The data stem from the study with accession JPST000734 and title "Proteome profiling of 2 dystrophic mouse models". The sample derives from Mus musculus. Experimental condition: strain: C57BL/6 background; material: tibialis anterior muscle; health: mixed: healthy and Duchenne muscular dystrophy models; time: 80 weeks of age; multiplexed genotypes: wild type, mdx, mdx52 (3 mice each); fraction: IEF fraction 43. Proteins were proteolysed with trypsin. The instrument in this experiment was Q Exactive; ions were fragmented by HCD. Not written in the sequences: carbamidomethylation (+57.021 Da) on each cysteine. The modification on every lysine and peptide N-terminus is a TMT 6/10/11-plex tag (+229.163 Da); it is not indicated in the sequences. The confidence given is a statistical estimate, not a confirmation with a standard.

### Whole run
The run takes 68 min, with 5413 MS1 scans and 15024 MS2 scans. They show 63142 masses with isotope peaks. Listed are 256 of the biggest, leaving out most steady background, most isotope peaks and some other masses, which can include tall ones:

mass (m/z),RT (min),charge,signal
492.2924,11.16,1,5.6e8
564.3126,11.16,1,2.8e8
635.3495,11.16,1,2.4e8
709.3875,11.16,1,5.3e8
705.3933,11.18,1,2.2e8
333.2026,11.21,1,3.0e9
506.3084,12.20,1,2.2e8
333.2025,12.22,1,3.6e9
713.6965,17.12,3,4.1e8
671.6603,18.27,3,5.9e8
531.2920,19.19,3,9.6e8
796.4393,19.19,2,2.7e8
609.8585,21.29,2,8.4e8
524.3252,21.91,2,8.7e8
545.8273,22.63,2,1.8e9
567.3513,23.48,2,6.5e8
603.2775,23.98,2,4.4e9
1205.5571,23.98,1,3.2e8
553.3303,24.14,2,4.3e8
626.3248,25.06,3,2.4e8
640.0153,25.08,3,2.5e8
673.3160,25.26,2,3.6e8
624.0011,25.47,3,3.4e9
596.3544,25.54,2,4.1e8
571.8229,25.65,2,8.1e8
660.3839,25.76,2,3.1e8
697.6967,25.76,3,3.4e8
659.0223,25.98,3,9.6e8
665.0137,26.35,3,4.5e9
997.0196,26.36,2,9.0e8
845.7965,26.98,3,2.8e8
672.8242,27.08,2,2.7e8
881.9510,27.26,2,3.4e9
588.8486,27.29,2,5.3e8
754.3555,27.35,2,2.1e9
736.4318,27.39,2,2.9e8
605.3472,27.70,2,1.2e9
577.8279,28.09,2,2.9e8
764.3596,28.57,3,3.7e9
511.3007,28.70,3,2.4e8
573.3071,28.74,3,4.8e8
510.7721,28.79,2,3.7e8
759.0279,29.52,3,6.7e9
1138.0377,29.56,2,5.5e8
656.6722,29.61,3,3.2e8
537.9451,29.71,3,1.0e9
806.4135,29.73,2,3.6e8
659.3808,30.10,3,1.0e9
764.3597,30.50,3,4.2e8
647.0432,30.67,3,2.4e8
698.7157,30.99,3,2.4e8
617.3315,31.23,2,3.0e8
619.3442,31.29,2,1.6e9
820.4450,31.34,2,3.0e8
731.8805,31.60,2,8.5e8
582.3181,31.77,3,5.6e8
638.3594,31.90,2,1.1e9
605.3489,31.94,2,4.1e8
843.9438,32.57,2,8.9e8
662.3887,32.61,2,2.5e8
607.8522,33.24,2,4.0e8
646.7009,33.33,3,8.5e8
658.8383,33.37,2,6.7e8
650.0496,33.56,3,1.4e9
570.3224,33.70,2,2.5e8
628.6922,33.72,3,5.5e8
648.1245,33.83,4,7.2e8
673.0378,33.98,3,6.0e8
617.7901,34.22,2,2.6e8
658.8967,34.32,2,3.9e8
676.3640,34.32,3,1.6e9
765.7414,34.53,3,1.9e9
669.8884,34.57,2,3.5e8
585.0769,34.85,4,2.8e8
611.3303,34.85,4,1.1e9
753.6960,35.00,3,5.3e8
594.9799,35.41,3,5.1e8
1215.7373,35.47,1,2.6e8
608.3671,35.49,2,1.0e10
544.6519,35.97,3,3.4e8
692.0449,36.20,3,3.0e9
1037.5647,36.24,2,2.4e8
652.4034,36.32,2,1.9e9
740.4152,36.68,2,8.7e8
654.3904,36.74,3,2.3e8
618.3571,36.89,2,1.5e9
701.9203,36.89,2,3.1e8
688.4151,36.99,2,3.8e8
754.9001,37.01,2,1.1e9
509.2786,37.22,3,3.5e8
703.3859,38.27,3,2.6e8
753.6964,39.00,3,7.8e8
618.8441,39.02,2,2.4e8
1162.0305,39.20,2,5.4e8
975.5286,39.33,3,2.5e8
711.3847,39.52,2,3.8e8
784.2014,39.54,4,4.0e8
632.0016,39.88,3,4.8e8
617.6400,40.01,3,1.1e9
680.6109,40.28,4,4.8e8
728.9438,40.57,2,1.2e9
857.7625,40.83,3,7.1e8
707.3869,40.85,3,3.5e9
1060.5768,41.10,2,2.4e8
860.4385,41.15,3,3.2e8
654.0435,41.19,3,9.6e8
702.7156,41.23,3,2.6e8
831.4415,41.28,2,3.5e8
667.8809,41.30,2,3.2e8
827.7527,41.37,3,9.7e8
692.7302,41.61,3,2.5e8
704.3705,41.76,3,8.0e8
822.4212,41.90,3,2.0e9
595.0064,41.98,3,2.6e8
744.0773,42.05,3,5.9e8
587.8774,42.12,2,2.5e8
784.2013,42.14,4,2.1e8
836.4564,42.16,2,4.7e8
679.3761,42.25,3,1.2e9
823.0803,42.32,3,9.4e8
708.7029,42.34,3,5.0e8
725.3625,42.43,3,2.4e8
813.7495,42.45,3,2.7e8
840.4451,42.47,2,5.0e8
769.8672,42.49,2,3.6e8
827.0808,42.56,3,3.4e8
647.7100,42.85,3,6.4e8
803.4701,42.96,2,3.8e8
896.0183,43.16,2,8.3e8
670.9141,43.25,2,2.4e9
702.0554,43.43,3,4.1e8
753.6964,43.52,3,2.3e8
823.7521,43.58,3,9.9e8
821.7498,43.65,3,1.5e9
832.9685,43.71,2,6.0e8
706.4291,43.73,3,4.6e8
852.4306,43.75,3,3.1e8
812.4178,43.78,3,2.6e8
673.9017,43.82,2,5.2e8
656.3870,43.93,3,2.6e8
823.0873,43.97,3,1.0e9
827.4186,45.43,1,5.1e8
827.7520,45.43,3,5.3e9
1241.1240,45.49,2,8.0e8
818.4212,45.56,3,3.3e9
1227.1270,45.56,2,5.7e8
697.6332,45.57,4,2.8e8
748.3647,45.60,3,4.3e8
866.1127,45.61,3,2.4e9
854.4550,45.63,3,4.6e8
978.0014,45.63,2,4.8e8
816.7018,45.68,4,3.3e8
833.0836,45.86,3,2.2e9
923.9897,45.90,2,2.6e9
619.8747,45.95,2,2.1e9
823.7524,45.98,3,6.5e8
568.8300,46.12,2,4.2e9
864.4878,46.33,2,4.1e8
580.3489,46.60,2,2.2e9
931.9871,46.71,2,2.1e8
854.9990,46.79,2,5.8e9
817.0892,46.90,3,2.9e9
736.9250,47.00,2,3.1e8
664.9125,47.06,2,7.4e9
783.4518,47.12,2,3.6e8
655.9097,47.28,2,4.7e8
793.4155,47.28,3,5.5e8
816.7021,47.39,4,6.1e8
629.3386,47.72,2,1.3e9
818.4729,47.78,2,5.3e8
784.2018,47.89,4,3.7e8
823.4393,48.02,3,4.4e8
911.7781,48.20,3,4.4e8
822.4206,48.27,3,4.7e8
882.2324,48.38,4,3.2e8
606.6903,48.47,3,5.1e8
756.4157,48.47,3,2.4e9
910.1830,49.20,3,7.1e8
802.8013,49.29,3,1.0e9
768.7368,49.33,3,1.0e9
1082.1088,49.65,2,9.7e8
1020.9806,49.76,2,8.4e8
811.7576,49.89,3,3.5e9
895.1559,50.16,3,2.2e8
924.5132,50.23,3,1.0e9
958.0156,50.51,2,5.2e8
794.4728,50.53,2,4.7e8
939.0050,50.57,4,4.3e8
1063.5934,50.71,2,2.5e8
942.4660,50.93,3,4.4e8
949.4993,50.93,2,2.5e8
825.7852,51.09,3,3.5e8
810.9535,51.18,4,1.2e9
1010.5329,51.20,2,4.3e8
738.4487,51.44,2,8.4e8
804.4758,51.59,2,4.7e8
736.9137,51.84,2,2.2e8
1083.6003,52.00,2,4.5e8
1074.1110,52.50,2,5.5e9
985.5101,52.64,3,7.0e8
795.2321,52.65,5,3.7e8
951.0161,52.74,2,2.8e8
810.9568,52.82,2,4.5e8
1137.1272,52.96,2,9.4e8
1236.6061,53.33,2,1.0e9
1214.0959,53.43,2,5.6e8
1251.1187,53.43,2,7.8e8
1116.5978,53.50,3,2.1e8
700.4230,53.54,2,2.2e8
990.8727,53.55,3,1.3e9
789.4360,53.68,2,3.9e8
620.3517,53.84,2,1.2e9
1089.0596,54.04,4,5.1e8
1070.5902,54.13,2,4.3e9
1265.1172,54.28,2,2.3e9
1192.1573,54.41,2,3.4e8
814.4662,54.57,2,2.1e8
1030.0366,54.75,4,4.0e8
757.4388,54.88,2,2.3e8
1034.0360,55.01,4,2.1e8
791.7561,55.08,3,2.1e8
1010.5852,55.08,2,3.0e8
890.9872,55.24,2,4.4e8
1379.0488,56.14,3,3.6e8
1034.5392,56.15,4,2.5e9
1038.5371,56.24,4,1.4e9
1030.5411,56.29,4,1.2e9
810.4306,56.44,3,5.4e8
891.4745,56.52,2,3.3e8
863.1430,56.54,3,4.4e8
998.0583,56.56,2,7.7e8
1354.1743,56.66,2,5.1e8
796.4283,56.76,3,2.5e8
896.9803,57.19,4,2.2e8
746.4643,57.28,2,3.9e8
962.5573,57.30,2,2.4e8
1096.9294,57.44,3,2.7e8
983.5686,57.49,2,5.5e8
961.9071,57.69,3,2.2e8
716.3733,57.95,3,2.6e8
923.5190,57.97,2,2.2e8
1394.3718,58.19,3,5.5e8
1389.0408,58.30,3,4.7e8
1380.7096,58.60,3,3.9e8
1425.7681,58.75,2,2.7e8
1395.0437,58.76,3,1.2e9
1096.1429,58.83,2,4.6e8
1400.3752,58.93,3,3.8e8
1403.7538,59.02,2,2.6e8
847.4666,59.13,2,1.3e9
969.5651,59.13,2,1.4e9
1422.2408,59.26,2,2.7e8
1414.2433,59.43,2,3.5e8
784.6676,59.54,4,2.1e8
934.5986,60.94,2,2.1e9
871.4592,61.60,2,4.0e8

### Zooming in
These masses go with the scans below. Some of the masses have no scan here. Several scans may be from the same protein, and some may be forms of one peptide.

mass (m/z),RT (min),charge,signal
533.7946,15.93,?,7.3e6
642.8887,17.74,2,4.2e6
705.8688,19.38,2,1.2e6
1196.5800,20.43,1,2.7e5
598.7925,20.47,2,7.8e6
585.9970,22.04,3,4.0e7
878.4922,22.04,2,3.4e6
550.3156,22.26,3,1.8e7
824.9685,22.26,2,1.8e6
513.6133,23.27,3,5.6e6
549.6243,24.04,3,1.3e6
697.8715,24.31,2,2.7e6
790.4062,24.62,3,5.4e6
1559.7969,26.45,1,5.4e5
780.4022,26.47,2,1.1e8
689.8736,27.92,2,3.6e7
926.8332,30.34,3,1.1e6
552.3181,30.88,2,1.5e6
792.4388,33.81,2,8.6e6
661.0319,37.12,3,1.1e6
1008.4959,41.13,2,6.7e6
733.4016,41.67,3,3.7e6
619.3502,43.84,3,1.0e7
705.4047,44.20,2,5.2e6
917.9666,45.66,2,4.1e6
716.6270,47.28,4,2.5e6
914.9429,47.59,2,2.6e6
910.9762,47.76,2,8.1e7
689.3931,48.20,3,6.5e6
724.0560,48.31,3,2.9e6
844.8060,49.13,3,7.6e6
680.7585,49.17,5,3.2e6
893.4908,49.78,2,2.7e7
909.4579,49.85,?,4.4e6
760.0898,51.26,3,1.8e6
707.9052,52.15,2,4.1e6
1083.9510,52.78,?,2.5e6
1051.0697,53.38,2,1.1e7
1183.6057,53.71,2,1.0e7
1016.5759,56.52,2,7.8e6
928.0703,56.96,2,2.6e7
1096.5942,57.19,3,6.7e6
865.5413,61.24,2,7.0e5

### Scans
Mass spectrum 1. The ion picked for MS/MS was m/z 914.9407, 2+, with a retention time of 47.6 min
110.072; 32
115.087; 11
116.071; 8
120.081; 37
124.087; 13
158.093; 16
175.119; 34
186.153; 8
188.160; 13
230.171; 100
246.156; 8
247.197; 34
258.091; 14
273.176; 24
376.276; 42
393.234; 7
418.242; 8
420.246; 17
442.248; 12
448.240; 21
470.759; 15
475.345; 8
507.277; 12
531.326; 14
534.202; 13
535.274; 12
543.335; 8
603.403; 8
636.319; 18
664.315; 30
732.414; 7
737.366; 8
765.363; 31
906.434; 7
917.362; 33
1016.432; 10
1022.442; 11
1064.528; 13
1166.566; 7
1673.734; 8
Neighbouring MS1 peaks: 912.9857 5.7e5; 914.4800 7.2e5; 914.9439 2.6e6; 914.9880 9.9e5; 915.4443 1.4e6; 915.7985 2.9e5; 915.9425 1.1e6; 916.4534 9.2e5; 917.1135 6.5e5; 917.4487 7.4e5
Peptide candidates:
* W[+31.9898]SETPCFEIATAR (prob. 90%)
Annotation: 120.081: immonium F | 158.093: y1-NH3 | 175.119: y1 | 230.171: whole tag | 246.156: y2 | 418.242: y4 | 420.246: a1 | 448.240: b1 | 507.277: a2 | 531.326: y5 | 534.202: PCFE internal | 535.274: b2 | 636.319: a3 | 664.315: b3 | 737.366: a4 | 765.363: b4 | 906.434: parent-NH3²⁺ | 1022.442: b6 | 1064.528: y9

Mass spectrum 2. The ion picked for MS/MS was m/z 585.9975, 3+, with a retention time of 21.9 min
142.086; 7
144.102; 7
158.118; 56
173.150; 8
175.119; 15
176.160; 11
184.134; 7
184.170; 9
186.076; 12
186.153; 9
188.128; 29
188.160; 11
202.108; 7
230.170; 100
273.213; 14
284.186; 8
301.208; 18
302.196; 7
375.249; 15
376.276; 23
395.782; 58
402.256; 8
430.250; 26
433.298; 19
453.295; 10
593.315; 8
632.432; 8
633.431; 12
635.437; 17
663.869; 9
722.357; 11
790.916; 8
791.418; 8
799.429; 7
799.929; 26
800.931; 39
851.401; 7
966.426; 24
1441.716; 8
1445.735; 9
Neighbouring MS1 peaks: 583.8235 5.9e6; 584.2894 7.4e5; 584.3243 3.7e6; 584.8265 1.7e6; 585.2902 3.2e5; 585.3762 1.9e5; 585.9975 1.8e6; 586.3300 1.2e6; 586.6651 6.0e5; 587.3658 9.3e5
Peptide candidates:
* AEYEEDKGK (prob. 99%)
Annotation: 230.170: whole tag | 273.213: a1 | 301.208: b1 | 376.276: y1 | 395.782: y3²⁺ | 402.256: a2 | 430.250: b2 | 433.298: y2 | 453.295: y4²⁺ | 593.315: b3 | 663.869: y7²⁺ | 722.357: b4 | 851.401: b5 | 966.426: b6

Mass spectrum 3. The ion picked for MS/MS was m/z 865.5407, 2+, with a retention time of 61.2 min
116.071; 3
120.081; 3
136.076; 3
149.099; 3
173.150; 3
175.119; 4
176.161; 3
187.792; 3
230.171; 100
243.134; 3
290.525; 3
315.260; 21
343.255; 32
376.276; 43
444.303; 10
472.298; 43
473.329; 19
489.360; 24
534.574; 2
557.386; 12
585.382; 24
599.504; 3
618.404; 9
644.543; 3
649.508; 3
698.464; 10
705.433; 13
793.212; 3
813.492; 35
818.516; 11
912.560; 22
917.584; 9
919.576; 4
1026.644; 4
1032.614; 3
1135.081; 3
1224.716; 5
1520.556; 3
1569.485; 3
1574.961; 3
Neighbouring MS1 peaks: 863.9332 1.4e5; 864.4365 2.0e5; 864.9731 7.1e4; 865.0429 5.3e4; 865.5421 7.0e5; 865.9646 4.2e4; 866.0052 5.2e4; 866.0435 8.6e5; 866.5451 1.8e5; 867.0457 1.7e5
Peptide candidates: none found

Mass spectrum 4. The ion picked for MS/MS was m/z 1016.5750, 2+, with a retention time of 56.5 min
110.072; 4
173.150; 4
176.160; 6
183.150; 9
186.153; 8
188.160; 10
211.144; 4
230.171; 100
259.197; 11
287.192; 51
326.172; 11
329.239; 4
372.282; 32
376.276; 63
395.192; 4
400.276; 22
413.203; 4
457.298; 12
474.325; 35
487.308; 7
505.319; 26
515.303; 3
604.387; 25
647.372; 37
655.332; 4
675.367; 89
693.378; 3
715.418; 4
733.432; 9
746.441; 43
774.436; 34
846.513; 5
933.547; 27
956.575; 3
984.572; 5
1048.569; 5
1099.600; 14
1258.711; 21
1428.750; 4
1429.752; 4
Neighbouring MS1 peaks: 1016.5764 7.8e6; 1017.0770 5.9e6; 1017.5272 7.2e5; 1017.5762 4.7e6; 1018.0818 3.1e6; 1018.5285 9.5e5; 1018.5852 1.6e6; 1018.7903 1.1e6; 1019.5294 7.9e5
Peptide candidates:
* GIGW[+31.9898]VPIDSLEVEK (prob. 90%)
Annotation: 183.150: PI-CO internal | 211.144: PI internal | 230.171: whole tag | 259.197: a1 | 287.192: b1 | 326.172: PID internal | 372.282: a2 | 376.276: y1 | 400.276: b2 | 413.203: PIDS internal | 457.298: b3 | 487.308: y2-H2O | 505.319: y2 | 604.387: y3 | 647.372: a4 | 655.332: PIDSLE internal | 675.367: b4 | 715.418: y4-H2O | 733.432: y4 | 746.441: a5 | 774.436: b5 | 846.513: y5 | 933.547: y6 | 956.575: a7 | 984.572: b7 | 1048.569: y7 | 1099.600: b8 | 1258.711: y9 | 1428.750: b11 | 1429.752: b11 M+1

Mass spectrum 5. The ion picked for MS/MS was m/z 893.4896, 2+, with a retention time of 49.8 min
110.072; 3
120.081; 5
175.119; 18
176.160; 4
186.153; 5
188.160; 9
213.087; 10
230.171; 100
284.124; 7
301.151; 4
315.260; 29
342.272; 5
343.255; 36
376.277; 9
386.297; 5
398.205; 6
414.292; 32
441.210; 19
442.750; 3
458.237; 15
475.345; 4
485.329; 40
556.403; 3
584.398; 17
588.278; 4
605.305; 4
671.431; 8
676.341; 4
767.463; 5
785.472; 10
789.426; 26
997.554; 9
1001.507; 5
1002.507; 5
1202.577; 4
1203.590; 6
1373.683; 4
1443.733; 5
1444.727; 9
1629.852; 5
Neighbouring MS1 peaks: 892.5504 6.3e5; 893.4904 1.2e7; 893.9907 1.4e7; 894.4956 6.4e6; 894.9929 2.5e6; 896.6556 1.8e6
Peptide candidates:
* IAAVSNPDIAFPGER (prob. 99%)
Annotation: 120.081: immonium F | 175.119: y1 | 213.087: PD internal | 230.171: whole tag | 284.124: PGE internal | 301.151: VSN internal | 315.260: a1 | 343.255: b1 | 386.297: a2 | 398.205: VSNP internal | 414.292: b2 | 441.210: y4-NH3 | 458.237: y4 | 485.329: b3 | 556.403: a4 | 584.398: b4 | 588.278: y5-NH3 | 605.305: y5 | 671.431: b5 | 676.341: y6 | 767.463: b6-H2O | 785.472: b6 | 789.426: y7 | 997.554: b8 | 1001.507: y9 | 1002.507: y9 M+1 | 1202.577: y11 | 1443.733: y14 | 1444.727: y14 M+1

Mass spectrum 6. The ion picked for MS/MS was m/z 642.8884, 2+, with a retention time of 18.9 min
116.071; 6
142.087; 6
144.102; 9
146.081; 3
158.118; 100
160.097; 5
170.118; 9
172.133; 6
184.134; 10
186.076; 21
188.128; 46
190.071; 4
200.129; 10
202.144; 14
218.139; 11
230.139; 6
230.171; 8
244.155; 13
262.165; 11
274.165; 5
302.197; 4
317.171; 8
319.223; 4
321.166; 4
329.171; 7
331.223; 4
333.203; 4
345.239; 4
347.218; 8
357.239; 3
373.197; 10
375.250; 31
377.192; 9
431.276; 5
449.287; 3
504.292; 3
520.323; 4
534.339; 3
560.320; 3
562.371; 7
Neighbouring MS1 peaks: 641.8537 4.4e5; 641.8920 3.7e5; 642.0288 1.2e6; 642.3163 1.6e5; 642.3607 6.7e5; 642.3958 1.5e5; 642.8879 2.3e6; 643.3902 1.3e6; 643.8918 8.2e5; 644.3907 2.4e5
Peptide candidates: unknown

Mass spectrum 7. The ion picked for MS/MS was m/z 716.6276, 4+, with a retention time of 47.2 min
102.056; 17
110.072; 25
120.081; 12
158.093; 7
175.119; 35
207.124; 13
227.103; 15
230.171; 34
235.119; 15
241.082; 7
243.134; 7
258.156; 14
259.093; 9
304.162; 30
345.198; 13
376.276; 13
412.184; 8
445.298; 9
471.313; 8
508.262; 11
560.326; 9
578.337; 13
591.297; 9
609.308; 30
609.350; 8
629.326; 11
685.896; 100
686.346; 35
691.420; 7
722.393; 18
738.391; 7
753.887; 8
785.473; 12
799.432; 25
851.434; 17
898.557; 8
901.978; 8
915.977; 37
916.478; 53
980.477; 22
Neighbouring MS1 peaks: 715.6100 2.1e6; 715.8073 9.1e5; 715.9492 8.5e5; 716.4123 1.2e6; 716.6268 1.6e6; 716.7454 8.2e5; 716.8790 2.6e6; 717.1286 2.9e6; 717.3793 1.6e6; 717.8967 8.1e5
Peptide candidates:
* DYTIEEIEAGRLPNPHLGPVEER (prob. 99%)
Annotation: 102.056: immonium E | 110.072: immonium H | 158.093: y1-NH3 | 175.119: y1 | 207.124: PH-CO internal | 230.171: whole tag | 235.119: PH internal | 241.082: EE-H2O internal | 243.134: IE internal | 259.093: EE internal | 304.162: y2 | 345.198: b1 | 508.262: b2 | 591.297: b3-H2O | 609.308: b3 | 629.326: y5 | 686.346: y6 | 722.393: b4 | 753.887: b11²⁺ | 799.432: y7 | 851.434: b5 | 915.977: b14²⁺ | 916.478: b14²⁺ M+1 | 980.477: b6

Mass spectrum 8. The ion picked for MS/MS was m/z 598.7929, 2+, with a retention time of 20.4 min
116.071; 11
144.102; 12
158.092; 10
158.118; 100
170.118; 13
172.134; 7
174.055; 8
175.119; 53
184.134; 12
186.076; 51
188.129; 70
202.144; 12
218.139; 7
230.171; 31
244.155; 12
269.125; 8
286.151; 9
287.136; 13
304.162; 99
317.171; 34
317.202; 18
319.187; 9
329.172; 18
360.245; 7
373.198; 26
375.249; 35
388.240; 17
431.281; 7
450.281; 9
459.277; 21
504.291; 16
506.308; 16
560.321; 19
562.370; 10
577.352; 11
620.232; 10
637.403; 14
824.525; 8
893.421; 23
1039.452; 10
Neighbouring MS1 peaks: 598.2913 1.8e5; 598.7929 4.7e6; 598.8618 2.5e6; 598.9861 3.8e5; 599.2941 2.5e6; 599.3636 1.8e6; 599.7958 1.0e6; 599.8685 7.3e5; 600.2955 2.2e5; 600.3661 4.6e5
Peptide candidates:
* SAATW[+31.9898]DER (prob. 90%)
Annotation: 158.092: y1-NH3 | 175.119: y1 | 230.171: whole tag | 286.151: y2-H2O | 287.136: y2-NH3 | 304.162: y2 | 317.202: b1 | 360.245: a2 | 388.240: b2 | 431.281: a3 | 459.277: b3 | 560.321: b4 | 620.232: y4-NH3 | 893.421: b6

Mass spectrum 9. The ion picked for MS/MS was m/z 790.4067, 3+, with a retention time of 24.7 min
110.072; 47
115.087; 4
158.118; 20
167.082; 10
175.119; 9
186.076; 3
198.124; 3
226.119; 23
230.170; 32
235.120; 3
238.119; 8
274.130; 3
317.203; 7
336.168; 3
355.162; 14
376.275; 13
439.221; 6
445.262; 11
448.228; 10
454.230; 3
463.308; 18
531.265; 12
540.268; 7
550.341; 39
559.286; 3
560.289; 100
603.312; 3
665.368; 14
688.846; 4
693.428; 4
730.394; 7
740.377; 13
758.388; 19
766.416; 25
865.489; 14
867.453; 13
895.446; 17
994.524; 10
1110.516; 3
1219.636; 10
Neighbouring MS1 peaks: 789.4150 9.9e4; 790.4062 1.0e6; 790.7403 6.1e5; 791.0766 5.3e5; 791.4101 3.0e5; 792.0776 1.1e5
Peptide candidates:
* SQDPTHPSAPQEVTDSSK (prob. 99%)
Annotation: 110.072: immonium H | 198.124: PQ-CO internal | 226.119: PQ internal | 230.170: whole tag | 235.120: HP internal | 317.203: b1 | 336.168: PTH internal | 355.162: PQE internal | 376.275: y1 | 439.221: b6-H2O²⁺ | 445.262: b2 | 448.228: b6²⁺ | 454.230: PQEV internal | 463.308: y2 | 531.265: b8-H2O²⁺ | 540.268: b8²⁺ | 550.341: y3 | 560.289: b3 | 665.368: y4 | 730.394: a5 | 740.377: b5-H2O | 758.388: b5 | 766.416: y5 | 865.489: y6 | 867.453: a6 | 895.446: b6 | 994.524: y7 | 1219.636: y9

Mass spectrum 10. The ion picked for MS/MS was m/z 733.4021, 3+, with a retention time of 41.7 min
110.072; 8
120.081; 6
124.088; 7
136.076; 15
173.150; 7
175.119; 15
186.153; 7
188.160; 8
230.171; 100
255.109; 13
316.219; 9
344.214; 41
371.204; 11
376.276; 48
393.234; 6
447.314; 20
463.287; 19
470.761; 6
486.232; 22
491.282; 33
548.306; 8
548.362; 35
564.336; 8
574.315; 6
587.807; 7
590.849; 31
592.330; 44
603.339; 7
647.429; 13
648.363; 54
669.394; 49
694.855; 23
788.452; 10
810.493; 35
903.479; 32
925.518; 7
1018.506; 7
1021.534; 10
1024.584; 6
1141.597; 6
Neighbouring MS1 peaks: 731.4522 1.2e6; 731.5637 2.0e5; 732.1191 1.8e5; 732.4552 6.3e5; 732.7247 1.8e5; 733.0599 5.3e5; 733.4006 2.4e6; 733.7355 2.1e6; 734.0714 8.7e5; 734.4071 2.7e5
Peptide candidates:
* NFTPVDDRVDYVTAK (prob. 99%)
Annotation: 120.081: immonium F | 136.076: immonium Y | 230.171: whole tag | 316.219: a1 | 344.214: b1 | 371.204: DRV internal | 376.276: y1 | 447.314: y2 | 463.287: a2 | 486.232: VDDR internal | 491.282: b2 | 548.362: y3 | 564.336: a3 | 574.315: b3-H2O | 587.807: b8²⁺ | 590.849: y8²⁺ | 592.330: b3 | 647.429: y4 | 648.363: y9²⁺ | 694.855: b10²⁺ | 788.452: b5 | 810.493: y5 | 903.479: b6 | 925.518: y6 | 1018.506: b7 | 1024.584: y7

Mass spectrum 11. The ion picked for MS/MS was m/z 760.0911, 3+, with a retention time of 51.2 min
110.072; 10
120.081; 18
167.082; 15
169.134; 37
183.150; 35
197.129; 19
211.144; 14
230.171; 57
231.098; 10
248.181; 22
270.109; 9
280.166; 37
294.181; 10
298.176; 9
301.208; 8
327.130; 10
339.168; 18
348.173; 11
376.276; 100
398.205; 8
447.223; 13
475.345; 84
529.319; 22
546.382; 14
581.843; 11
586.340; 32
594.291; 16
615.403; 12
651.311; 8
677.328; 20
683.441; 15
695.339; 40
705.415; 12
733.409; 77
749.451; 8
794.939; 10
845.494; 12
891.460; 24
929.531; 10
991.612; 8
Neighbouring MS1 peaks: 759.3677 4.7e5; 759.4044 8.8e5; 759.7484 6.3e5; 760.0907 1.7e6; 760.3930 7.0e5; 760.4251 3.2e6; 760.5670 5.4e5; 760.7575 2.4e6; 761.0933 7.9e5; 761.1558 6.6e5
Peptide candidates:
* GCFTPVVTDPITERVK selected as M+1 (prob. 75%)
Annotation: 120.081: immonium F | 230.171: whole tag | 280.166: TPV-H2O internal | 298.176: TPV internal | 376.276: y1 | 447.223: b2 | 475.345: y2 | 594.291: b3 | 677.328: b4-H2O | 695.339: b4 | 891.460: b6

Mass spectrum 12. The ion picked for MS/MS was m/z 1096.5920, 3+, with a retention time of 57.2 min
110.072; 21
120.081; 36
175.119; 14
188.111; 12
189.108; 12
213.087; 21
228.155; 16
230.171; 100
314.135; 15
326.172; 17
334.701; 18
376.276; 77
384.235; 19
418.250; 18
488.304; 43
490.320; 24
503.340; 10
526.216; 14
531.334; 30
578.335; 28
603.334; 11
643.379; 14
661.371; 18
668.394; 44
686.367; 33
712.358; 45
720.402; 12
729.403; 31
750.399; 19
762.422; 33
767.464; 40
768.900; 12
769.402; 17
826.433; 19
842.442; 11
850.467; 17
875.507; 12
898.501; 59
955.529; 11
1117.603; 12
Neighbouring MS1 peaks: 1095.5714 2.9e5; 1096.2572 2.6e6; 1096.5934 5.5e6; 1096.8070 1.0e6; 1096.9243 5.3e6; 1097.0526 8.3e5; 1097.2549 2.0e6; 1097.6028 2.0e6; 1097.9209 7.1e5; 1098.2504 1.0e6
Peptide candidates:
* TSIHVMPDTPDILLSRVNQITM[+15.9949]SDK selected as M+2 (prob. 55%)
* TSIHVMPDTPDILLSRVN[+0.9840]QITM[+15.9949]SDK selected as M+1 (prob. 20%)
* TSIHVMPDTPDILLSRVNQ[+0.9840]ITM[+15.9949]SDK selected as M+1 (prob. 10%)
Annotation (top candidate): 110.072: immonium H | 213.087: PD internal | 230.171: whole tag | 314.135: PDT internal | 326.172: PDI internal | 334.701: b4²⁺ | 376.276: y1 | 384.235: b5²⁺ | 418.250: b2 | 503.340: a3 | 526.216: PDTPD internal | 531.334: b3 | 578.335: y3 | 661.371: y4-CH4SO | 668.394: b4 | 712.358: b11²⁺ | 762.422: y5-CH4SO | 767.464: b5 | 768.900: b12²⁺ | 769.402: b12²⁺ M+1 | 875.507: y6-CH4SO | 898.501: b6 | 1117.603: y8-CH4SO

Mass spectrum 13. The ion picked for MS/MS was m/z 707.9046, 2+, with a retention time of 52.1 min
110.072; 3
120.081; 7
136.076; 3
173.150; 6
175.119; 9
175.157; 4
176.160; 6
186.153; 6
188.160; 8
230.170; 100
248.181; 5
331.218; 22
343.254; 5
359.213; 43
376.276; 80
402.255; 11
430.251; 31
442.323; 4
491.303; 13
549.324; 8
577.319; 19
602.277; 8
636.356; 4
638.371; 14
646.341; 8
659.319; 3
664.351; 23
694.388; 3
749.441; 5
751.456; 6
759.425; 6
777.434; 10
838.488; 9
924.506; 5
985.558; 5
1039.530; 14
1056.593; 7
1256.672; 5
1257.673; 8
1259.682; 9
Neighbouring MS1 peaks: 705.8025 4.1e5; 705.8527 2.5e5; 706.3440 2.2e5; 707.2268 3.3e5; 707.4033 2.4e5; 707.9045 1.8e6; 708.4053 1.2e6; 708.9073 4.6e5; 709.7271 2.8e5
Peptide candidates:
* EAFSLFDK (prob. 99%)
Annotation: 120.081: immonium F | 230.170: whole tag | 331.218: a1 | 359.213: b1 | 376.276: y1 | 402.255: a2 | 430.251: b2 | 491.303: y2 | 549.324: a3 | 577.319: b3 | 636.356: a4 | 638.371: y3 | 646.341: b4-H2O | 664.351: b4 | 749.441: a5 | 751.456: y4 | 759.425: b5-H2O | 777.434: b5 | 838.488: y5 | 924.506: b6 | 985.558: y6 | 1039.530: b7 | 1056.593: y7

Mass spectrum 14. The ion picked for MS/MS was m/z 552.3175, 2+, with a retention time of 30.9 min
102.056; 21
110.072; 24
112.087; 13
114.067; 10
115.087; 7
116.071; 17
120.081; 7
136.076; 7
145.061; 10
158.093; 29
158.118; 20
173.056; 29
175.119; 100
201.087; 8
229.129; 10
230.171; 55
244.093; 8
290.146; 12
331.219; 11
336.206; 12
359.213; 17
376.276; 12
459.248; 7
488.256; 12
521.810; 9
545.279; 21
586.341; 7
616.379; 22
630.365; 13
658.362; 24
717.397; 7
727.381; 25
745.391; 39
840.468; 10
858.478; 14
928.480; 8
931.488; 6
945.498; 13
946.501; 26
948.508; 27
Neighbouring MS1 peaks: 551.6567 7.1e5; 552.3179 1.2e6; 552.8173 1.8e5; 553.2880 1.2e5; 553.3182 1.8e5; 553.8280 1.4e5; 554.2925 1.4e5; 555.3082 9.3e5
Peptide candidates:
* EEGLSLAR (prob. 99%)
Annotation: 102.056: immonium E | 112.087: immonium R-NH3 | 158.093: y1-NH3 | 175.119: y1 | 229.129: y2-NH3 | 230.171: whole tag | 331.219: a1 | 359.213: b1 | 488.256: b2 | 545.279: b3 | 616.379: y6 | 630.365: a4 | 658.362: b4 | 717.397: a5 | 727.381: b5-H2O | 745.391: b5 | 840.468: b6-H2O | 858.478: b6

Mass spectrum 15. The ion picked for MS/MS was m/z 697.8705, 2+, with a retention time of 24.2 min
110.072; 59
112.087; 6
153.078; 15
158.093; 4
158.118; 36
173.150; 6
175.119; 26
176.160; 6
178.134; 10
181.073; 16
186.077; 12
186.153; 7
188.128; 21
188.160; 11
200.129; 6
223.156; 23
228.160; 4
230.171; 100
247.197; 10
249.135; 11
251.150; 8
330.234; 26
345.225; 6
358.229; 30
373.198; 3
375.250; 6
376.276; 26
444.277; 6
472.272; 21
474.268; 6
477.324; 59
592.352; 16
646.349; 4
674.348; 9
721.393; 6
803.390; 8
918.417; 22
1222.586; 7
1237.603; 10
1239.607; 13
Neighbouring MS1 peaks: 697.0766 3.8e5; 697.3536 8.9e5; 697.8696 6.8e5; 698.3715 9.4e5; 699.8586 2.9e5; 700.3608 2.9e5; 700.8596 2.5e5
Peptide candidates:
* QNW[+15.9949]EDTK (prob. 90%)
Annotation: 230.171: whole tag | 330.234: a1 | 358.229: b1 | 376.276: y1 | 444.277: a2 | 472.272: b2 | 477.324: y2 | 592.352: y3 | 646.349: a3 | 674.348: b3 | 721.393: y4 | 803.390: b4 | 918.417: b5

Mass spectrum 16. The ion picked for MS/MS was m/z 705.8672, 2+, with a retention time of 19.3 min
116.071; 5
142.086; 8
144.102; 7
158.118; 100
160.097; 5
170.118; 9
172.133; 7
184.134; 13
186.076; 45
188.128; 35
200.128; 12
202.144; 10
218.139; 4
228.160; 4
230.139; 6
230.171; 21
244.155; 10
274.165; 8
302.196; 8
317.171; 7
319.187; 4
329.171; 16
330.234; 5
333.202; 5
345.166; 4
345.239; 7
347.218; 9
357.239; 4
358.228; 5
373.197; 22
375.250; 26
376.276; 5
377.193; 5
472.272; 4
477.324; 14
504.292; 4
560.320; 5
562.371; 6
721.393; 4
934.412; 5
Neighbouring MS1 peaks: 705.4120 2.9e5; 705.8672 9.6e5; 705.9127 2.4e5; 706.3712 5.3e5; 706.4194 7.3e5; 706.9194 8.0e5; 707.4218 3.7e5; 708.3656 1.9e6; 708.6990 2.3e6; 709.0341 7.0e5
Peptide candidates:
* QNW[+31.9898]EDTK (prob. 40%)
Annotation: 230.171: whole tag | 330.234: a1 | 358.228: b1 | 376.276: y1 | 472.272: b2 | 477.324: y2 | 721.393: y4 | 934.412: b5

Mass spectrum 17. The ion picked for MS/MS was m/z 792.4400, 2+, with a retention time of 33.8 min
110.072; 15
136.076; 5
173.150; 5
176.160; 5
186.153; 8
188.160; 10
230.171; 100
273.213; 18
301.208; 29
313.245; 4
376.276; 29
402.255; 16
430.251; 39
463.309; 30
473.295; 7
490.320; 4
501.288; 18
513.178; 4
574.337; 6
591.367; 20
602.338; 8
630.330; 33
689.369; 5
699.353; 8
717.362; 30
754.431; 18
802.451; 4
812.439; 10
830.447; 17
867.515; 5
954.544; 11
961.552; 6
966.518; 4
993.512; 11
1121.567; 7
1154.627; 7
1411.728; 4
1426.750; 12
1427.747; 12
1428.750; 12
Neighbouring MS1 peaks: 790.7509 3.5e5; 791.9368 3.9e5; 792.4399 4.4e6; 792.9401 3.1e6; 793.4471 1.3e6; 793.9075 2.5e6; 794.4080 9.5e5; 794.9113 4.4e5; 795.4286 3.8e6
Peptide candidates:
* AEAESLYQSK (prob. 99%)
Annotation: 136.076: immonium Y | 230.171: whole tag | 273.213: a1 | 301.208: b1 | 376.276: y1 | 402.255: a2 | 430.251: b2 | 463.309: y2 | 473.295: a3 | 501.288: b3 | 574.337: y3-NH3 | 591.367: y3 | 602.338: a4 | 630.330: b4 | 689.369: a5 | 699.353: b5-H2O | 717.362: b5 | 754.431: y4 | 802.451: a6 | 812.439: b6-H2O | 830.447: b6 | 867.515: y5 | 954.544: y6 | 993.512: b7 | 1121.567: b8 | 1154.627: y8

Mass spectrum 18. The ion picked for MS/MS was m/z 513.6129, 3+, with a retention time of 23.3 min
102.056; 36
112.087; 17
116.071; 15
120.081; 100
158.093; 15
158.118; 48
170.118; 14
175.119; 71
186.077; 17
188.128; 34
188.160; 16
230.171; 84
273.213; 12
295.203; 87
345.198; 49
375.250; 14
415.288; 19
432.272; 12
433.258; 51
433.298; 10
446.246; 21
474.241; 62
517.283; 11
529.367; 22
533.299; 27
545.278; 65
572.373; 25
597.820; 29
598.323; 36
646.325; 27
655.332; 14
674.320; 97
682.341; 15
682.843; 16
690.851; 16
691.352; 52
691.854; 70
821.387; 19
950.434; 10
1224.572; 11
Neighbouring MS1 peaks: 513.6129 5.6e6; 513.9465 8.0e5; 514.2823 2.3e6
Peptide candidates:
* DEAEFEGKR (prob. 99%)
Annotation: 102.056: immonium E | 112.087: immonium R-NH3 | 120.081: immonium F | 158.093: y1-NH3 | 175.119: y1 | 230.171: whole tag | 295.203: y3²⁺ | 345.198: b1 | 415.288: GK internal | 433.258: y5²⁺ | 446.246: a2 | 474.241: b2 | 517.283: a3 | 533.299: y7²⁺ | 545.278: b3 | 572.373: y3-NH3 | 597.820: y8²⁺ | 598.323: y8²⁺ M+1 | 646.325: a4 | 674.320: b4 | 821.387: b5 | 950.434: b6

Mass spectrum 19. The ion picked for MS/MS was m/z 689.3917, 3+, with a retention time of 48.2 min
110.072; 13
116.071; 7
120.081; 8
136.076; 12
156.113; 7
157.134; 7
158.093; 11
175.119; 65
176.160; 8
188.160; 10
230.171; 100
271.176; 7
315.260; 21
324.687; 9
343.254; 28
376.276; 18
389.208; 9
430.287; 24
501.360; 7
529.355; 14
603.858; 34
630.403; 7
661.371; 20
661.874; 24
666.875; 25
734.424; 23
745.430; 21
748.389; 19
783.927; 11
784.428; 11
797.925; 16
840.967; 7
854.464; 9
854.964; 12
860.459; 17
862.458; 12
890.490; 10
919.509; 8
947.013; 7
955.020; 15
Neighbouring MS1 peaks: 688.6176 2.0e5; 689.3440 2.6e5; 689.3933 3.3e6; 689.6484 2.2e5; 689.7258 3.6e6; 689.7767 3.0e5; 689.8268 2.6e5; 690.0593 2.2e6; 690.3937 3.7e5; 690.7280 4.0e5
Peptide candidates:
* LSVTDDKDM[+31.9898]VLALR (prob. 90%)
Annotation: 158.093: y1-NH3 | 175.119: y1 | 230.171: whole tag | 271.176: y2-NH3 | 315.260: a1 | 343.254: b1 | 430.287: b2 | 501.360: a3 | 529.355: b3 | 603.858: y8²⁺ | 630.403: b4 | 661.371: y9²⁺ | 661.874: y9²⁺ M+1 | 666.875: b8²⁺ | 734.424: y6 | 745.430: b5 | 748.389: b9²⁺ | 797.925: b10²⁺ | 854.464: b11²⁺ | 854.964: b11²⁺ M+1 | 860.459: b6 | 862.458: y13²⁺

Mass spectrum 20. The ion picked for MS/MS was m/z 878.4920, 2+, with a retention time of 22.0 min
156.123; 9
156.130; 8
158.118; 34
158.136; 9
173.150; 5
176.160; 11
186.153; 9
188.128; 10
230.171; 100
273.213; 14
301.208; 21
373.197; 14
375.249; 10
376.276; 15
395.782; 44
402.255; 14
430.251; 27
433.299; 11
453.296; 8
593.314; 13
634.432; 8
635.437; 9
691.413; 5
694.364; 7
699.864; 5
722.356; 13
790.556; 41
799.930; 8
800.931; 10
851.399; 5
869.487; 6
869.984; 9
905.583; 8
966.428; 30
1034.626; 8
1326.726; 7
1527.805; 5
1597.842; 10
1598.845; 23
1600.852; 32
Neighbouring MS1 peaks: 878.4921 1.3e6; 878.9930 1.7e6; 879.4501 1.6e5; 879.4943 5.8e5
Same neutral mass as scan 2, in a different charge state and at about the same time. Shared peaks include that scan's b2, b3, b4, b5, b6, y1, y2 and y4²⁺.
Peptide candidates:
* AEYEEDKGK (prob. 99%)
Annotation: 230.171: whole tag | 273.213: a1 | 301.208: b1 | 376.276: y1 | 402.255: a2 | 430.251: b2 | 433.299: y2 | 453.296: y4²⁺ | 593.314: b3 | 694.364: a4 | 722.356: b4 | 790.556: y3 | 851.399: b5 | 869.487: parent-H2O²⁺ | 869.984: parent-NH3²⁺ | 905.583: y4 | 966.428: b6 | 1034.626: y5 | 1326.726: y7

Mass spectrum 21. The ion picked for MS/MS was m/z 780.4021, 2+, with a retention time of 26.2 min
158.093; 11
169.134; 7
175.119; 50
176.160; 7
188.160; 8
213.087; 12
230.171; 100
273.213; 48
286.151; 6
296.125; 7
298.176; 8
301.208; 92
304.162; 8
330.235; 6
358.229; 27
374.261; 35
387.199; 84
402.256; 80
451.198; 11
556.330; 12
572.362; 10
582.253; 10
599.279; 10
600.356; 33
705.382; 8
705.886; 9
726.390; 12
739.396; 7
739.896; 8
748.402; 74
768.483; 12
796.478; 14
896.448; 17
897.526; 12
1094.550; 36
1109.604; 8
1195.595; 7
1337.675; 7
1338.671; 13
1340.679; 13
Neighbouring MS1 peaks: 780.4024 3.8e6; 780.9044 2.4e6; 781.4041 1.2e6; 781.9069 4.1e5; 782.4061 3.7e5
Peptide candidates:
* ATPTPVTPDM[+15.9949]ER (prob. 99%)
Annotation: 158.093: y1-NH3 | 175.119: y1 | 213.087: PD internal | 230.171: whole tag | 273.213: a1 | 286.151: y2-H2O | 298.176: TPV internal | 301.208: b1 | 304.162: y2 | 374.261: a2 | 387.199: y3-CH4SO | 402.256: b2 | 451.198: y3 | 572.362: a4 | 599.279: y5-CH4SO | 600.356: b4 | 748.402: parent-CH4SO²⁺ | 768.483: a6 | 796.478: b6 | 896.448: y8-CH4SO | 897.526: b7 | 1094.550: y10-CH4SO | 1109.604: b9 | 1195.595: y11-CH4SO

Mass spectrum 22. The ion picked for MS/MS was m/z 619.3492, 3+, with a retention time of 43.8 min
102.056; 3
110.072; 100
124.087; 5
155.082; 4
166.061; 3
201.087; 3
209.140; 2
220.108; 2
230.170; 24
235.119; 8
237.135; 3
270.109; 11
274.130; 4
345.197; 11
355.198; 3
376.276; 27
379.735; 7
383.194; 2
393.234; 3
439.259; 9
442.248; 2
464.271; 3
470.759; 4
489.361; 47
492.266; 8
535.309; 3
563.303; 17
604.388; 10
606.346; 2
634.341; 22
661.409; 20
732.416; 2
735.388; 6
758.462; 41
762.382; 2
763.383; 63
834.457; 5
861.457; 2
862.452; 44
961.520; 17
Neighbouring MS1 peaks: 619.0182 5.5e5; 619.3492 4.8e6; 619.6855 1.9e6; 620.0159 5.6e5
Peptide candidates:
* DFAAEVVHPGDLK (prob. 99%)
Annotation: 102.056: immonium E | 110.072: immonium H | 155.082: PG internal | 201.087: AE internal | 209.140: VH-CO internal | 230.170: whole tag | 235.119: HP internal | 237.135: VH internal | 270.109: PGD internal | 345.197: b1 | 376.276: y1 | 379.735: y5²⁺ | 383.194: PGDL internal | 439.259: y6-H2O²⁺ | 464.271: a2 | 489.361: y2 | 492.266: b2 | 535.309: a3 | 563.303: b3 | 604.388: y3 | 606.346: a4 | 634.341: b4 | 661.409: y4 | 735.388: a5 | 758.462: y5 | 763.383: b5 | 834.457: a6 | 862.452: b6 | 961.520: b7

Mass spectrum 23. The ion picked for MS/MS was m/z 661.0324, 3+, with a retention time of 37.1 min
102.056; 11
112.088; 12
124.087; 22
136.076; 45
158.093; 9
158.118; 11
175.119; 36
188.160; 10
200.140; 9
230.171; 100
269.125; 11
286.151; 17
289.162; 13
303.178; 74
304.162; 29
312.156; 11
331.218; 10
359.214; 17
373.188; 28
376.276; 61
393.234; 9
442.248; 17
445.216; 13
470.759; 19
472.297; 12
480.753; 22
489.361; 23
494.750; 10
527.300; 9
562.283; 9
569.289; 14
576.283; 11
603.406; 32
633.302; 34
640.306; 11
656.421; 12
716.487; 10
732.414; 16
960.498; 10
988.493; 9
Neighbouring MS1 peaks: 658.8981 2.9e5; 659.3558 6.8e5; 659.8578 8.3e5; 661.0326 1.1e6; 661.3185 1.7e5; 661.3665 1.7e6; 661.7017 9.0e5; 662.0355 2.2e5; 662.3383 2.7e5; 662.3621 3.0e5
Peptide candidates:
* ERDDSGVYNINLK (prob. 99%)
Annotation: 102.056: immonium E | 112.088: immonium R-NH3 | 136.076: immonium Y | 230.171: whole tag | 331.218: a1 | 359.214: b1 | 373.188: b4²⁺ | 376.276: y1 | 445.216: b6²⁺ | 489.361: y2 | 494.750: b7²⁺ | 576.283: b8²⁺ | 603.406: y3 | 633.302: b9²⁺ | 716.487: y4 | 960.498: a7 | 988.493: b7

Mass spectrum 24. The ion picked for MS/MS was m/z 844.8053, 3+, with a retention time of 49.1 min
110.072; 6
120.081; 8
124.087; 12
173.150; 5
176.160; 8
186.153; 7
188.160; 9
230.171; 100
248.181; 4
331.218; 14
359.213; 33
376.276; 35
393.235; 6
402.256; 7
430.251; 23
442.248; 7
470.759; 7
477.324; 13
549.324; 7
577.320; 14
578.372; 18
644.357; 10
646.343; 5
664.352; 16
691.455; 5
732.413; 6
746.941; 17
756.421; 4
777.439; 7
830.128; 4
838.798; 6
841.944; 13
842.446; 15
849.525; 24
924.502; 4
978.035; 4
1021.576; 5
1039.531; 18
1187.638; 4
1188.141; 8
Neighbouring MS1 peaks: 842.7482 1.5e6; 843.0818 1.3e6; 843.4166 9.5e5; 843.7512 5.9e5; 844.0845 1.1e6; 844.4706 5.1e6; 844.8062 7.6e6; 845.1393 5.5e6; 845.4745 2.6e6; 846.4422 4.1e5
Against scan 13, this peptide measures about 1117.60 Da heavier. Shared peaks include that scan's b1, b2, b3, b4, b5, b6, b7 and y1.
Peptide candidates:
* EAFSLFDKDGDGTITTK (prob. 90%)
Annotation: 120.081: immonium F | 230.171: whole tag | 331.218: a1 | 359.213: b1 | 376.276: y1 | 402.256: a2 | 430.251: b2 | 477.324: y2 | 549.324: a3 | 577.320: b3 | 578.372: y3 | 646.343: b4-H2O | 664.352: b4 | 691.455: y4 | 777.439: b5 | 838.798: parent-H2O³⁺ | 849.525: y6 | 924.502: b6 | 1021.576: y8 | 1039.531: b7

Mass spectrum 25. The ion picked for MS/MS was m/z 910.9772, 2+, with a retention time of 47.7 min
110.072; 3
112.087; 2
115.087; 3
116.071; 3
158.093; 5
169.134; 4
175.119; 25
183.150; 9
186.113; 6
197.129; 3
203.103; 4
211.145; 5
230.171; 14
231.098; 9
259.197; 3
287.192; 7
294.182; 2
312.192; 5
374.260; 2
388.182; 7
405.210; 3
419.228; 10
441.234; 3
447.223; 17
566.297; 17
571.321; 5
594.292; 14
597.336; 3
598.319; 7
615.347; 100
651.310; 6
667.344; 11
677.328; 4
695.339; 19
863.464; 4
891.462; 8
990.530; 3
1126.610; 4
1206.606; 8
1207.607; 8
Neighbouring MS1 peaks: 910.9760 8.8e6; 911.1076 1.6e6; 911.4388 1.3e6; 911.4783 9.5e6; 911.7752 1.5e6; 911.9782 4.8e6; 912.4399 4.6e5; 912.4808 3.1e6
Peptide candidates:
* GCFTPVVTDPITER (prob. 99%)
Annotation: 112.087: immonium R-NH3 | 158.093: y1-NH3 | 169.134: PV-CO internal | 175.119: y1 | 183.150: PI-CO internal | 197.129: PV internal | 203.103: TE-CO internal | 211.145: PI internal | 230.171: whole tag | 231.098: TE internal | 259.197: a1 | 287.192: b1 | 294.182: PIT-H2O internal | 312.192: PIT internal | 388.182: y3-NH3 | 405.210: y3 | 419.228: a2 | 441.234: PITE internal | 447.223: b2 | 566.297: a3 | 594.292: b3 | 597.336: y5-H2O | 598.319: y5-NH3 | 615.347: y5 | 667.344: a4 | 677.328: b4-H2O | 695.339: b4 | 863.464: a6 | 891.462: b6 | 990.530: b7 | 1126.610: y10 | 1206.606: b9 | 1207.607: b9 M+1

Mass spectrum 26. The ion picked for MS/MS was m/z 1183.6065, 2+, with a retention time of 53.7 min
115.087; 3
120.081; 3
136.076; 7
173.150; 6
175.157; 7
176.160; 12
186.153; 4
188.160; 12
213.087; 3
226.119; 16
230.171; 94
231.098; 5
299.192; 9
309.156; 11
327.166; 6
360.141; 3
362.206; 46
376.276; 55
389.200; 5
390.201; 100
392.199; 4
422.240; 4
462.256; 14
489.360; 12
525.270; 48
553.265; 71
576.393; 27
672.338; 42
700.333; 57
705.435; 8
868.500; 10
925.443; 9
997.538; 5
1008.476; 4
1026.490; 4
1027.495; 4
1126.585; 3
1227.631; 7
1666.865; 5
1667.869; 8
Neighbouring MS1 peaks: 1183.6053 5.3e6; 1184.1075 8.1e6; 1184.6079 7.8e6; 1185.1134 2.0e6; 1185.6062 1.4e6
Peptide candidates:
* CYFPQTITQ[+0.9840]EYESIK (prob. 99%)
Annotation: 120.081: immonium F | 136.076: immonium Y | 213.087: TQ[+0.9840]-H2O internal | 226.119: PQ internal | 230.171: whole tag | 231.098: TQ[+0.9840] internal | 309.156: PQT-H2O internal | 327.166: PQT internal | 360.141: TQ[+0.9840]E internal | 362.206: a1 | 376.276: y1 | 390.201: b1 | 489.360: y2 | 525.270: a2 | 553.265: b2 | 576.393: y3 | 672.338: a3 | 700.333: b3 | 705.435: y4 | 868.500: y5 | 925.443: b5 | 997.538: y6 | 1008.476: b6-H2O | 1026.490: b6 | 1027.495: b6 M+1 | 1126.585: y7 | 1227.631: y8 | 1666.865: y12 | 1667.869: y12 M+1

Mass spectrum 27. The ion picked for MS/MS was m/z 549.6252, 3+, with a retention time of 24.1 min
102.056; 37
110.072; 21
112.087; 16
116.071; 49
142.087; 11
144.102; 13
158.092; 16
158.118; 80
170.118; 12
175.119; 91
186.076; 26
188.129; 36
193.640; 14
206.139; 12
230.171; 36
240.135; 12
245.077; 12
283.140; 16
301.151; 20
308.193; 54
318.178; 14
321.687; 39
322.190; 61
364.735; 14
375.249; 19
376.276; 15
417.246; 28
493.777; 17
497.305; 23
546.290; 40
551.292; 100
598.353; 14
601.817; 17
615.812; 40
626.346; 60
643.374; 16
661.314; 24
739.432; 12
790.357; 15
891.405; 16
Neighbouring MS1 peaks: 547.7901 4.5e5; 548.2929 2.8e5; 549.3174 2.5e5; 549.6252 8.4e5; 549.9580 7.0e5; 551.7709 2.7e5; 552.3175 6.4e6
Peptide candidates:
* RAGELTEDEVE[+14.0157]R (prob. 90%)
Annotation: 102.056: immonium E | 112.087: immonium R-NH3 | 158.092: y1-NH3 | 175.119: y1 | 193.640: b1²⁺ | 230.171: whole tag | 245.077: ED internal | 301.151: y2-NH3 | 318.178: y2 | 322.190: b4²⁺ | 417.246: y3 | 493.777: b7²⁺ | 497.305: b3-NH3 | 546.290: y4 | 551.292: b8²⁺ | 615.812: b9²⁺ | 626.346: b4-NH3 | 643.374: b4 | 661.314: y5 | 739.432: b5-NH3 | 790.357: y6 | 891.405: y7

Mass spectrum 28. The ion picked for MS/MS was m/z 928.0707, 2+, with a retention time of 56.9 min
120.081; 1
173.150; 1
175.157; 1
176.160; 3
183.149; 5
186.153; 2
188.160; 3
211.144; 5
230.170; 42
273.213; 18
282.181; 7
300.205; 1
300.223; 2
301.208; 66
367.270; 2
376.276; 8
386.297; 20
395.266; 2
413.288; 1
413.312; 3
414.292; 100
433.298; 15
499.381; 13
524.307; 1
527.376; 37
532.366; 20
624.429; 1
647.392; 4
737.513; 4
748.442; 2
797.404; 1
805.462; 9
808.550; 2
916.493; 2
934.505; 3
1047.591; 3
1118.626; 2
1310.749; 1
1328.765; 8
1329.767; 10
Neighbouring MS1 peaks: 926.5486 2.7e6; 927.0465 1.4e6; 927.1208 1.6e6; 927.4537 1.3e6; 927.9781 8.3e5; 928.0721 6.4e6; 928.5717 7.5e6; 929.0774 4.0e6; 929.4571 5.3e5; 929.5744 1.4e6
Peptide candidates:
* ALIPLALEGTDVGK (prob. 99%)
Annotation: 183.149: IP-CO internal | 211.144: IP internal | 230.170: whole tag | 273.213: a1 | 282.181: PLA internal | 301.208: b1 | 376.276: y1 | 386.297: a2 | 395.266: IPLA internal | 414.292: b2 | 433.298: y2 | 499.381: a3 | 524.307: PLALE internal | 527.376: b3 | 532.366: y3 | 624.429: b4 | 647.392: y4 | 737.513: b5 | 748.442: y5 | 805.462: y6 | 808.550: b6 | 916.493: y7-H2O | 934.505: y7 | 1047.591: y8 | 1118.626: y9 | 1310.749: y11-H2O | 1328.765: y11 | 1329.767: y11 M+1

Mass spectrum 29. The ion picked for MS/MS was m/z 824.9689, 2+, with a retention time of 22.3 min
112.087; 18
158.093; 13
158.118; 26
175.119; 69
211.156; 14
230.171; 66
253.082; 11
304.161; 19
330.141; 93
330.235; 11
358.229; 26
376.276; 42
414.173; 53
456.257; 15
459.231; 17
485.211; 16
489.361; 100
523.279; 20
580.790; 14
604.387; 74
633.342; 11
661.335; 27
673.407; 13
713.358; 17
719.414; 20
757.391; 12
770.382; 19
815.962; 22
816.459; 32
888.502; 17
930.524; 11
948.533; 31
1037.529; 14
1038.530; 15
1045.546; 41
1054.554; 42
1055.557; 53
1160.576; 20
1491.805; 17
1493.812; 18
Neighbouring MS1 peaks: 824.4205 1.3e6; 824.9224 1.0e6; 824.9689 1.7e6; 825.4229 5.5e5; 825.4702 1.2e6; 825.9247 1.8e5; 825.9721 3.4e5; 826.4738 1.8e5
Peptide candidates:
* QSSEIRDDIK (prob. 99%)
Annotation: 112.087: immonium R-NH3 | 230.171: whole tag | 330.235: a1 | 358.229: b1 | 376.276: y1 | 489.361: y2 | 523.279: b7²⁺ | 580.790: b8²⁺ | 604.387: y3 | 633.342: a4 | 661.335: b4 | 719.414: y4 | 757.391: b5-NH3 | 815.962: parent-H2O²⁺ | 816.459: parent-NH3²⁺ | 930.524: b6 | 1045.546: b7 | 1160.576: b8

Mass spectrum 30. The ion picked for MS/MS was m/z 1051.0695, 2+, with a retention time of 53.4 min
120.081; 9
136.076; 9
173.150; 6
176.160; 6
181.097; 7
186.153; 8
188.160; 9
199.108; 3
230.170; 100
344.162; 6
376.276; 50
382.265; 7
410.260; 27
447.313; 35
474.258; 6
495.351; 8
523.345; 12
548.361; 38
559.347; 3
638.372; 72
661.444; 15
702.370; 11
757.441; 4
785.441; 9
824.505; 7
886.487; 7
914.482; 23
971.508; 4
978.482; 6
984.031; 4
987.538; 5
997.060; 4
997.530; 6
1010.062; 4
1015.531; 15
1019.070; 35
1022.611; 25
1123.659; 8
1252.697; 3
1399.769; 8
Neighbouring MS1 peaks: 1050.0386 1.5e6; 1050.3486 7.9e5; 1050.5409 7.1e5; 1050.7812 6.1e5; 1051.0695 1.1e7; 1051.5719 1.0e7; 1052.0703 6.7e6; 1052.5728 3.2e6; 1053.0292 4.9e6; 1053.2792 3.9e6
Peptide candidates:
* PM[+15.9949]LDFETPTYITAK (prob. 90%)
* P[+15.9949]MLDFETPTYITAK (prob. 5%)
Annotation (top candidate): 120.081: immonium F | 136.076: immonium Y | 230.170: whole tag | 376.276: y1 | 410.260: b2-CH4SO | 447.313: y2 | 474.258: b2 | 523.345: b3-CH4SO | 548.361: y3 | 559.347: a3 | 638.372: b4-CH4SO | 661.444: y4 | 702.370: b4 | 785.441: b5-CH4SO | 824.505: y5 | 914.482: b6-CH4SO | 978.482: b6 | 1015.531: b7-CH4SO | 1019.070: parent-CH4SO²⁺ | 1022.611: y7 | 1123.659: y8 | 1252.697: y9 | 1399.769: y10

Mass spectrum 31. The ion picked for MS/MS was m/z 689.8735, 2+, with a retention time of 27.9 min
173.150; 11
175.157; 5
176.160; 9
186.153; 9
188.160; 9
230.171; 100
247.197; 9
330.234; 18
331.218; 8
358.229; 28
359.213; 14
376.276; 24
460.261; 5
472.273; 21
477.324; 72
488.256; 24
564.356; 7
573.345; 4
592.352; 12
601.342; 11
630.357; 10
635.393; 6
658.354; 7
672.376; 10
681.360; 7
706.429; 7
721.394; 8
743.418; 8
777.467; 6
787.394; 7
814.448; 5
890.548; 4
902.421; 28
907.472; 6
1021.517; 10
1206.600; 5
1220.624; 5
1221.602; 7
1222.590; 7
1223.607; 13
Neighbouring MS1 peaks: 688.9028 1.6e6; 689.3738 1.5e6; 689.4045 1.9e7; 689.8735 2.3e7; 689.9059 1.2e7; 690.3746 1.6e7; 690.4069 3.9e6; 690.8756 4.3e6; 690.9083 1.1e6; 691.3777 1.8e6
Against scan 15, this peptide measures about 15.99 Da lighter. The peaks in common include scan 15's b1, b2, y1, y2, y3 and y4. Shifted by that mass: that scan's b3 to 658.354, b4 to 787.394, b5 to 902.421.
Peptide candidates:
* QNWEDTK (prob. 99%)
Annotation: 230.171: whole tag | 330.234: a1 | 358.229: b1 | 376.276: y1 | 472.273: b2 | 477.324: y2 | 592.352: y3 | 630.357: a3 | 658.354: b3 | 681.360: parent-NH3²⁺ | 721.394: y4 | 787.394: b4 | 902.421: b5 | 907.472: y5 | 1021.517: y6
Likely also present: EEIAAASTK, 2+, precursor 689.41. Ions: 488.256: b2 | 564.356: y3 | 601.342: b3 | 635.393: y4 | 672.376: b4 | 706.429: y5 | 743.418: b5 | 777.467: y6 | 814.448: b6 | 890.548: y7

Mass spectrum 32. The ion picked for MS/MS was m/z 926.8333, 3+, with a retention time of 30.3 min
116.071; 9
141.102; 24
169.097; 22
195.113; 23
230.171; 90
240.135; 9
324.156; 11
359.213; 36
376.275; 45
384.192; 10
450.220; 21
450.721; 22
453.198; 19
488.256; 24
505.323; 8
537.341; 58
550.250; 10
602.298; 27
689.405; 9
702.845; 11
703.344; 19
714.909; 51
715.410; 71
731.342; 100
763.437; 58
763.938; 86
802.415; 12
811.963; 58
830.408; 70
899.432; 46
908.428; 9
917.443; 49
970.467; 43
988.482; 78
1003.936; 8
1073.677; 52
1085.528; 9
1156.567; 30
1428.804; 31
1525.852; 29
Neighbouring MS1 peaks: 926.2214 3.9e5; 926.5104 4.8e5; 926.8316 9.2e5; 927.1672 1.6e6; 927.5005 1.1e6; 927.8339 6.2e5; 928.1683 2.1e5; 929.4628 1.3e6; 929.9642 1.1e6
Peptide candidates:
* EENEVSAPAPPPEEPNKEK (prob. 99%)
Annotation: 141.102: AP-CO internal | 169.097: AP internal | 195.113: PP internal | 230.171: whole tag | 240.135: APA internal | 324.156: PPE internal | 359.213: b1 | 376.275: y1 | 453.198: PPEE internal | 488.256: b2 | 505.323: y2 | 537.341: y5²⁺ | 550.250: PPPEE internal | 602.298: b3 | 703.344: a4 | 714.909: y8²⁺ | 715.410: y8²⁺ M+1 | 731.342: b4 | 763.437: y9²⁺ | 763.938: y9²⁺ M+1 | 802.415: a5 | 811.963: y10²⁺ | 830.408: b5 | 899.432: b6-H2O | 917.443: b6 | 970.467: b7-H2O | 988.482: b7 | 1073.677: y5 | 1085.528: b8 | 1156.567: b9 | 1428.804: y8 | 1525.852: y9

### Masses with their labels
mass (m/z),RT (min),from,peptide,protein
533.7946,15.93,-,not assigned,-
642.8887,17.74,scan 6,not assigned,-
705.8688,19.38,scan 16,QNW[+31.9898]EDTK (only a guess),"Neb, if the peptide is right"
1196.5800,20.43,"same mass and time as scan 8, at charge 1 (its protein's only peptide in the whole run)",SAATW[+31.9898]DER,Sptbn1 (rests on one peptide)
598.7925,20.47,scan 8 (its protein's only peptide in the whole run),SAATW[+31.9898]DER,Sptbn1 (rests on one peptide)
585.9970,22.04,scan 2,AEYEEDKGK,Neb
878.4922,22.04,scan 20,AEYEEDKGK,Neb
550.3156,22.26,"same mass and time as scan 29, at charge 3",QSSEIRDDIK,Neb
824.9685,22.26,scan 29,QSSEIRDDIK,Neb
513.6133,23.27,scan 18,DEAEFEGKR,QNG1
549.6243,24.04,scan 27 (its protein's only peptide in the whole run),RAGELTEDEVE[+14.0157]R,Rps18 (rests on one peptide)
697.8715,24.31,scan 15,QNW[+15.9949]EDTK,Neb
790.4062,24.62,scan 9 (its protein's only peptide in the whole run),SQDPTHPSAPQEVTDSSK,Ppp6r1 (rests on one peptide)
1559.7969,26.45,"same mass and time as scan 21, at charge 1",ATPTPVTPDM[+15.9949]ER,Neb
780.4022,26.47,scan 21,ATPTPVTPDM[+15.9949]ER,Neb
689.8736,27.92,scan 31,QNWEDTK,Neb
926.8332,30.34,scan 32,EENEVSAPAPPPEEPNKEK,Mybpc1
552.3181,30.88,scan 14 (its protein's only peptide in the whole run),EEGLSLAR,Rit1 (rests on one peptide)
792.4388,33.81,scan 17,AEAESLYQSK,"KRT1 of Homo sapiens (or a close relative), a contaminant"
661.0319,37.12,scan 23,ERDDSGVYNINLK,Mybpc1
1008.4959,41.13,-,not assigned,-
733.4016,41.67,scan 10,NFTPVDDRVDYVTAK,Neb
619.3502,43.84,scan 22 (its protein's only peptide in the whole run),DFAAEVVHPGDLK,Yars1 (rests on one peptide)
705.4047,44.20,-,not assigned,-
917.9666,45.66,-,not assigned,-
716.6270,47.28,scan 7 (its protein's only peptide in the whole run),DYTIEEIEAGRLPNPHLGPVEER,Dysf (rests on one peptide)
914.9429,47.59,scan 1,W[+31.9898]SETPCFEIATAR,Neb
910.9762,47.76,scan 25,GCFTPVVTDPITER,Neb
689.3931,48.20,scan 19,LSVTDDKDM[+31.9898]VLALR,Neb
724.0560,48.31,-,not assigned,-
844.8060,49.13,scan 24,EAFSLFDKDGDGTITTK,Calm1
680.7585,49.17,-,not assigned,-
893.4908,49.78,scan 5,IAAVSNPDIAFPGER,Unc45b
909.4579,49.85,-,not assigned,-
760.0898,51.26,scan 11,GCFTPVVTDPITERVK selected as M+1 (uncertain),"Neb, if the peptide is right"
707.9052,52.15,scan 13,EAFSLFDK,Calm1 (or a close relative)
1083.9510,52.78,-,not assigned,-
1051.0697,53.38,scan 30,PM[+15.9949]LDFETPTYITAK (site uncertain),Neb
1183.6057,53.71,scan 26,CYFPQTITQ[+0.9840]EYESIK,Neb
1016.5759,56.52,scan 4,GIGW[+31.9898]VPIDSLEVEK,Neb
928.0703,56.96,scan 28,ALIPLALEGTDVGK,Unc45b
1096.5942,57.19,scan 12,TSIHVMPDTPDILLSRVNQITM[+15.9949]SDK selected as M+2 (uncertain),Neb
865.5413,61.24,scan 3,not assigned,-

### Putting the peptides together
- Scans 1, 2, 4, 10, 12, 15, 19, 20, 21, 25, 26, 29, 30 and 31: 12 peptides of Nebulin (Neb, A0A571BF58). These scans cover residues 169-175, 284-296, 702-725, 1685-1698, 1753-1777, 4879-4903, 6353-6366, 6672-6685, 7230-7241 and 7299-7312 of its 7523 residues. Scans 11 and 16 may belong here too.
- Scans 5 and 28: 2 peptides of Protein unc-45 homolog B (Unc45b, Q8CGY6). These scans cover residues 678-691 and 701-715 of its 931 residues.
- Scans 13 and 24: 2 peptides of Calmodulin-1 (Calm1, P0DP26). These scans cover residues 15-31 of its 149 residues. 1 of the peptides could also come from a close relative.
- Scans 23 and 32: 2 peptides of Myosin-binding protein C, slow-type (Mybpc1, Q6P6L5). These scans cover residues 8-26 and 591-603 of its 1124 residues.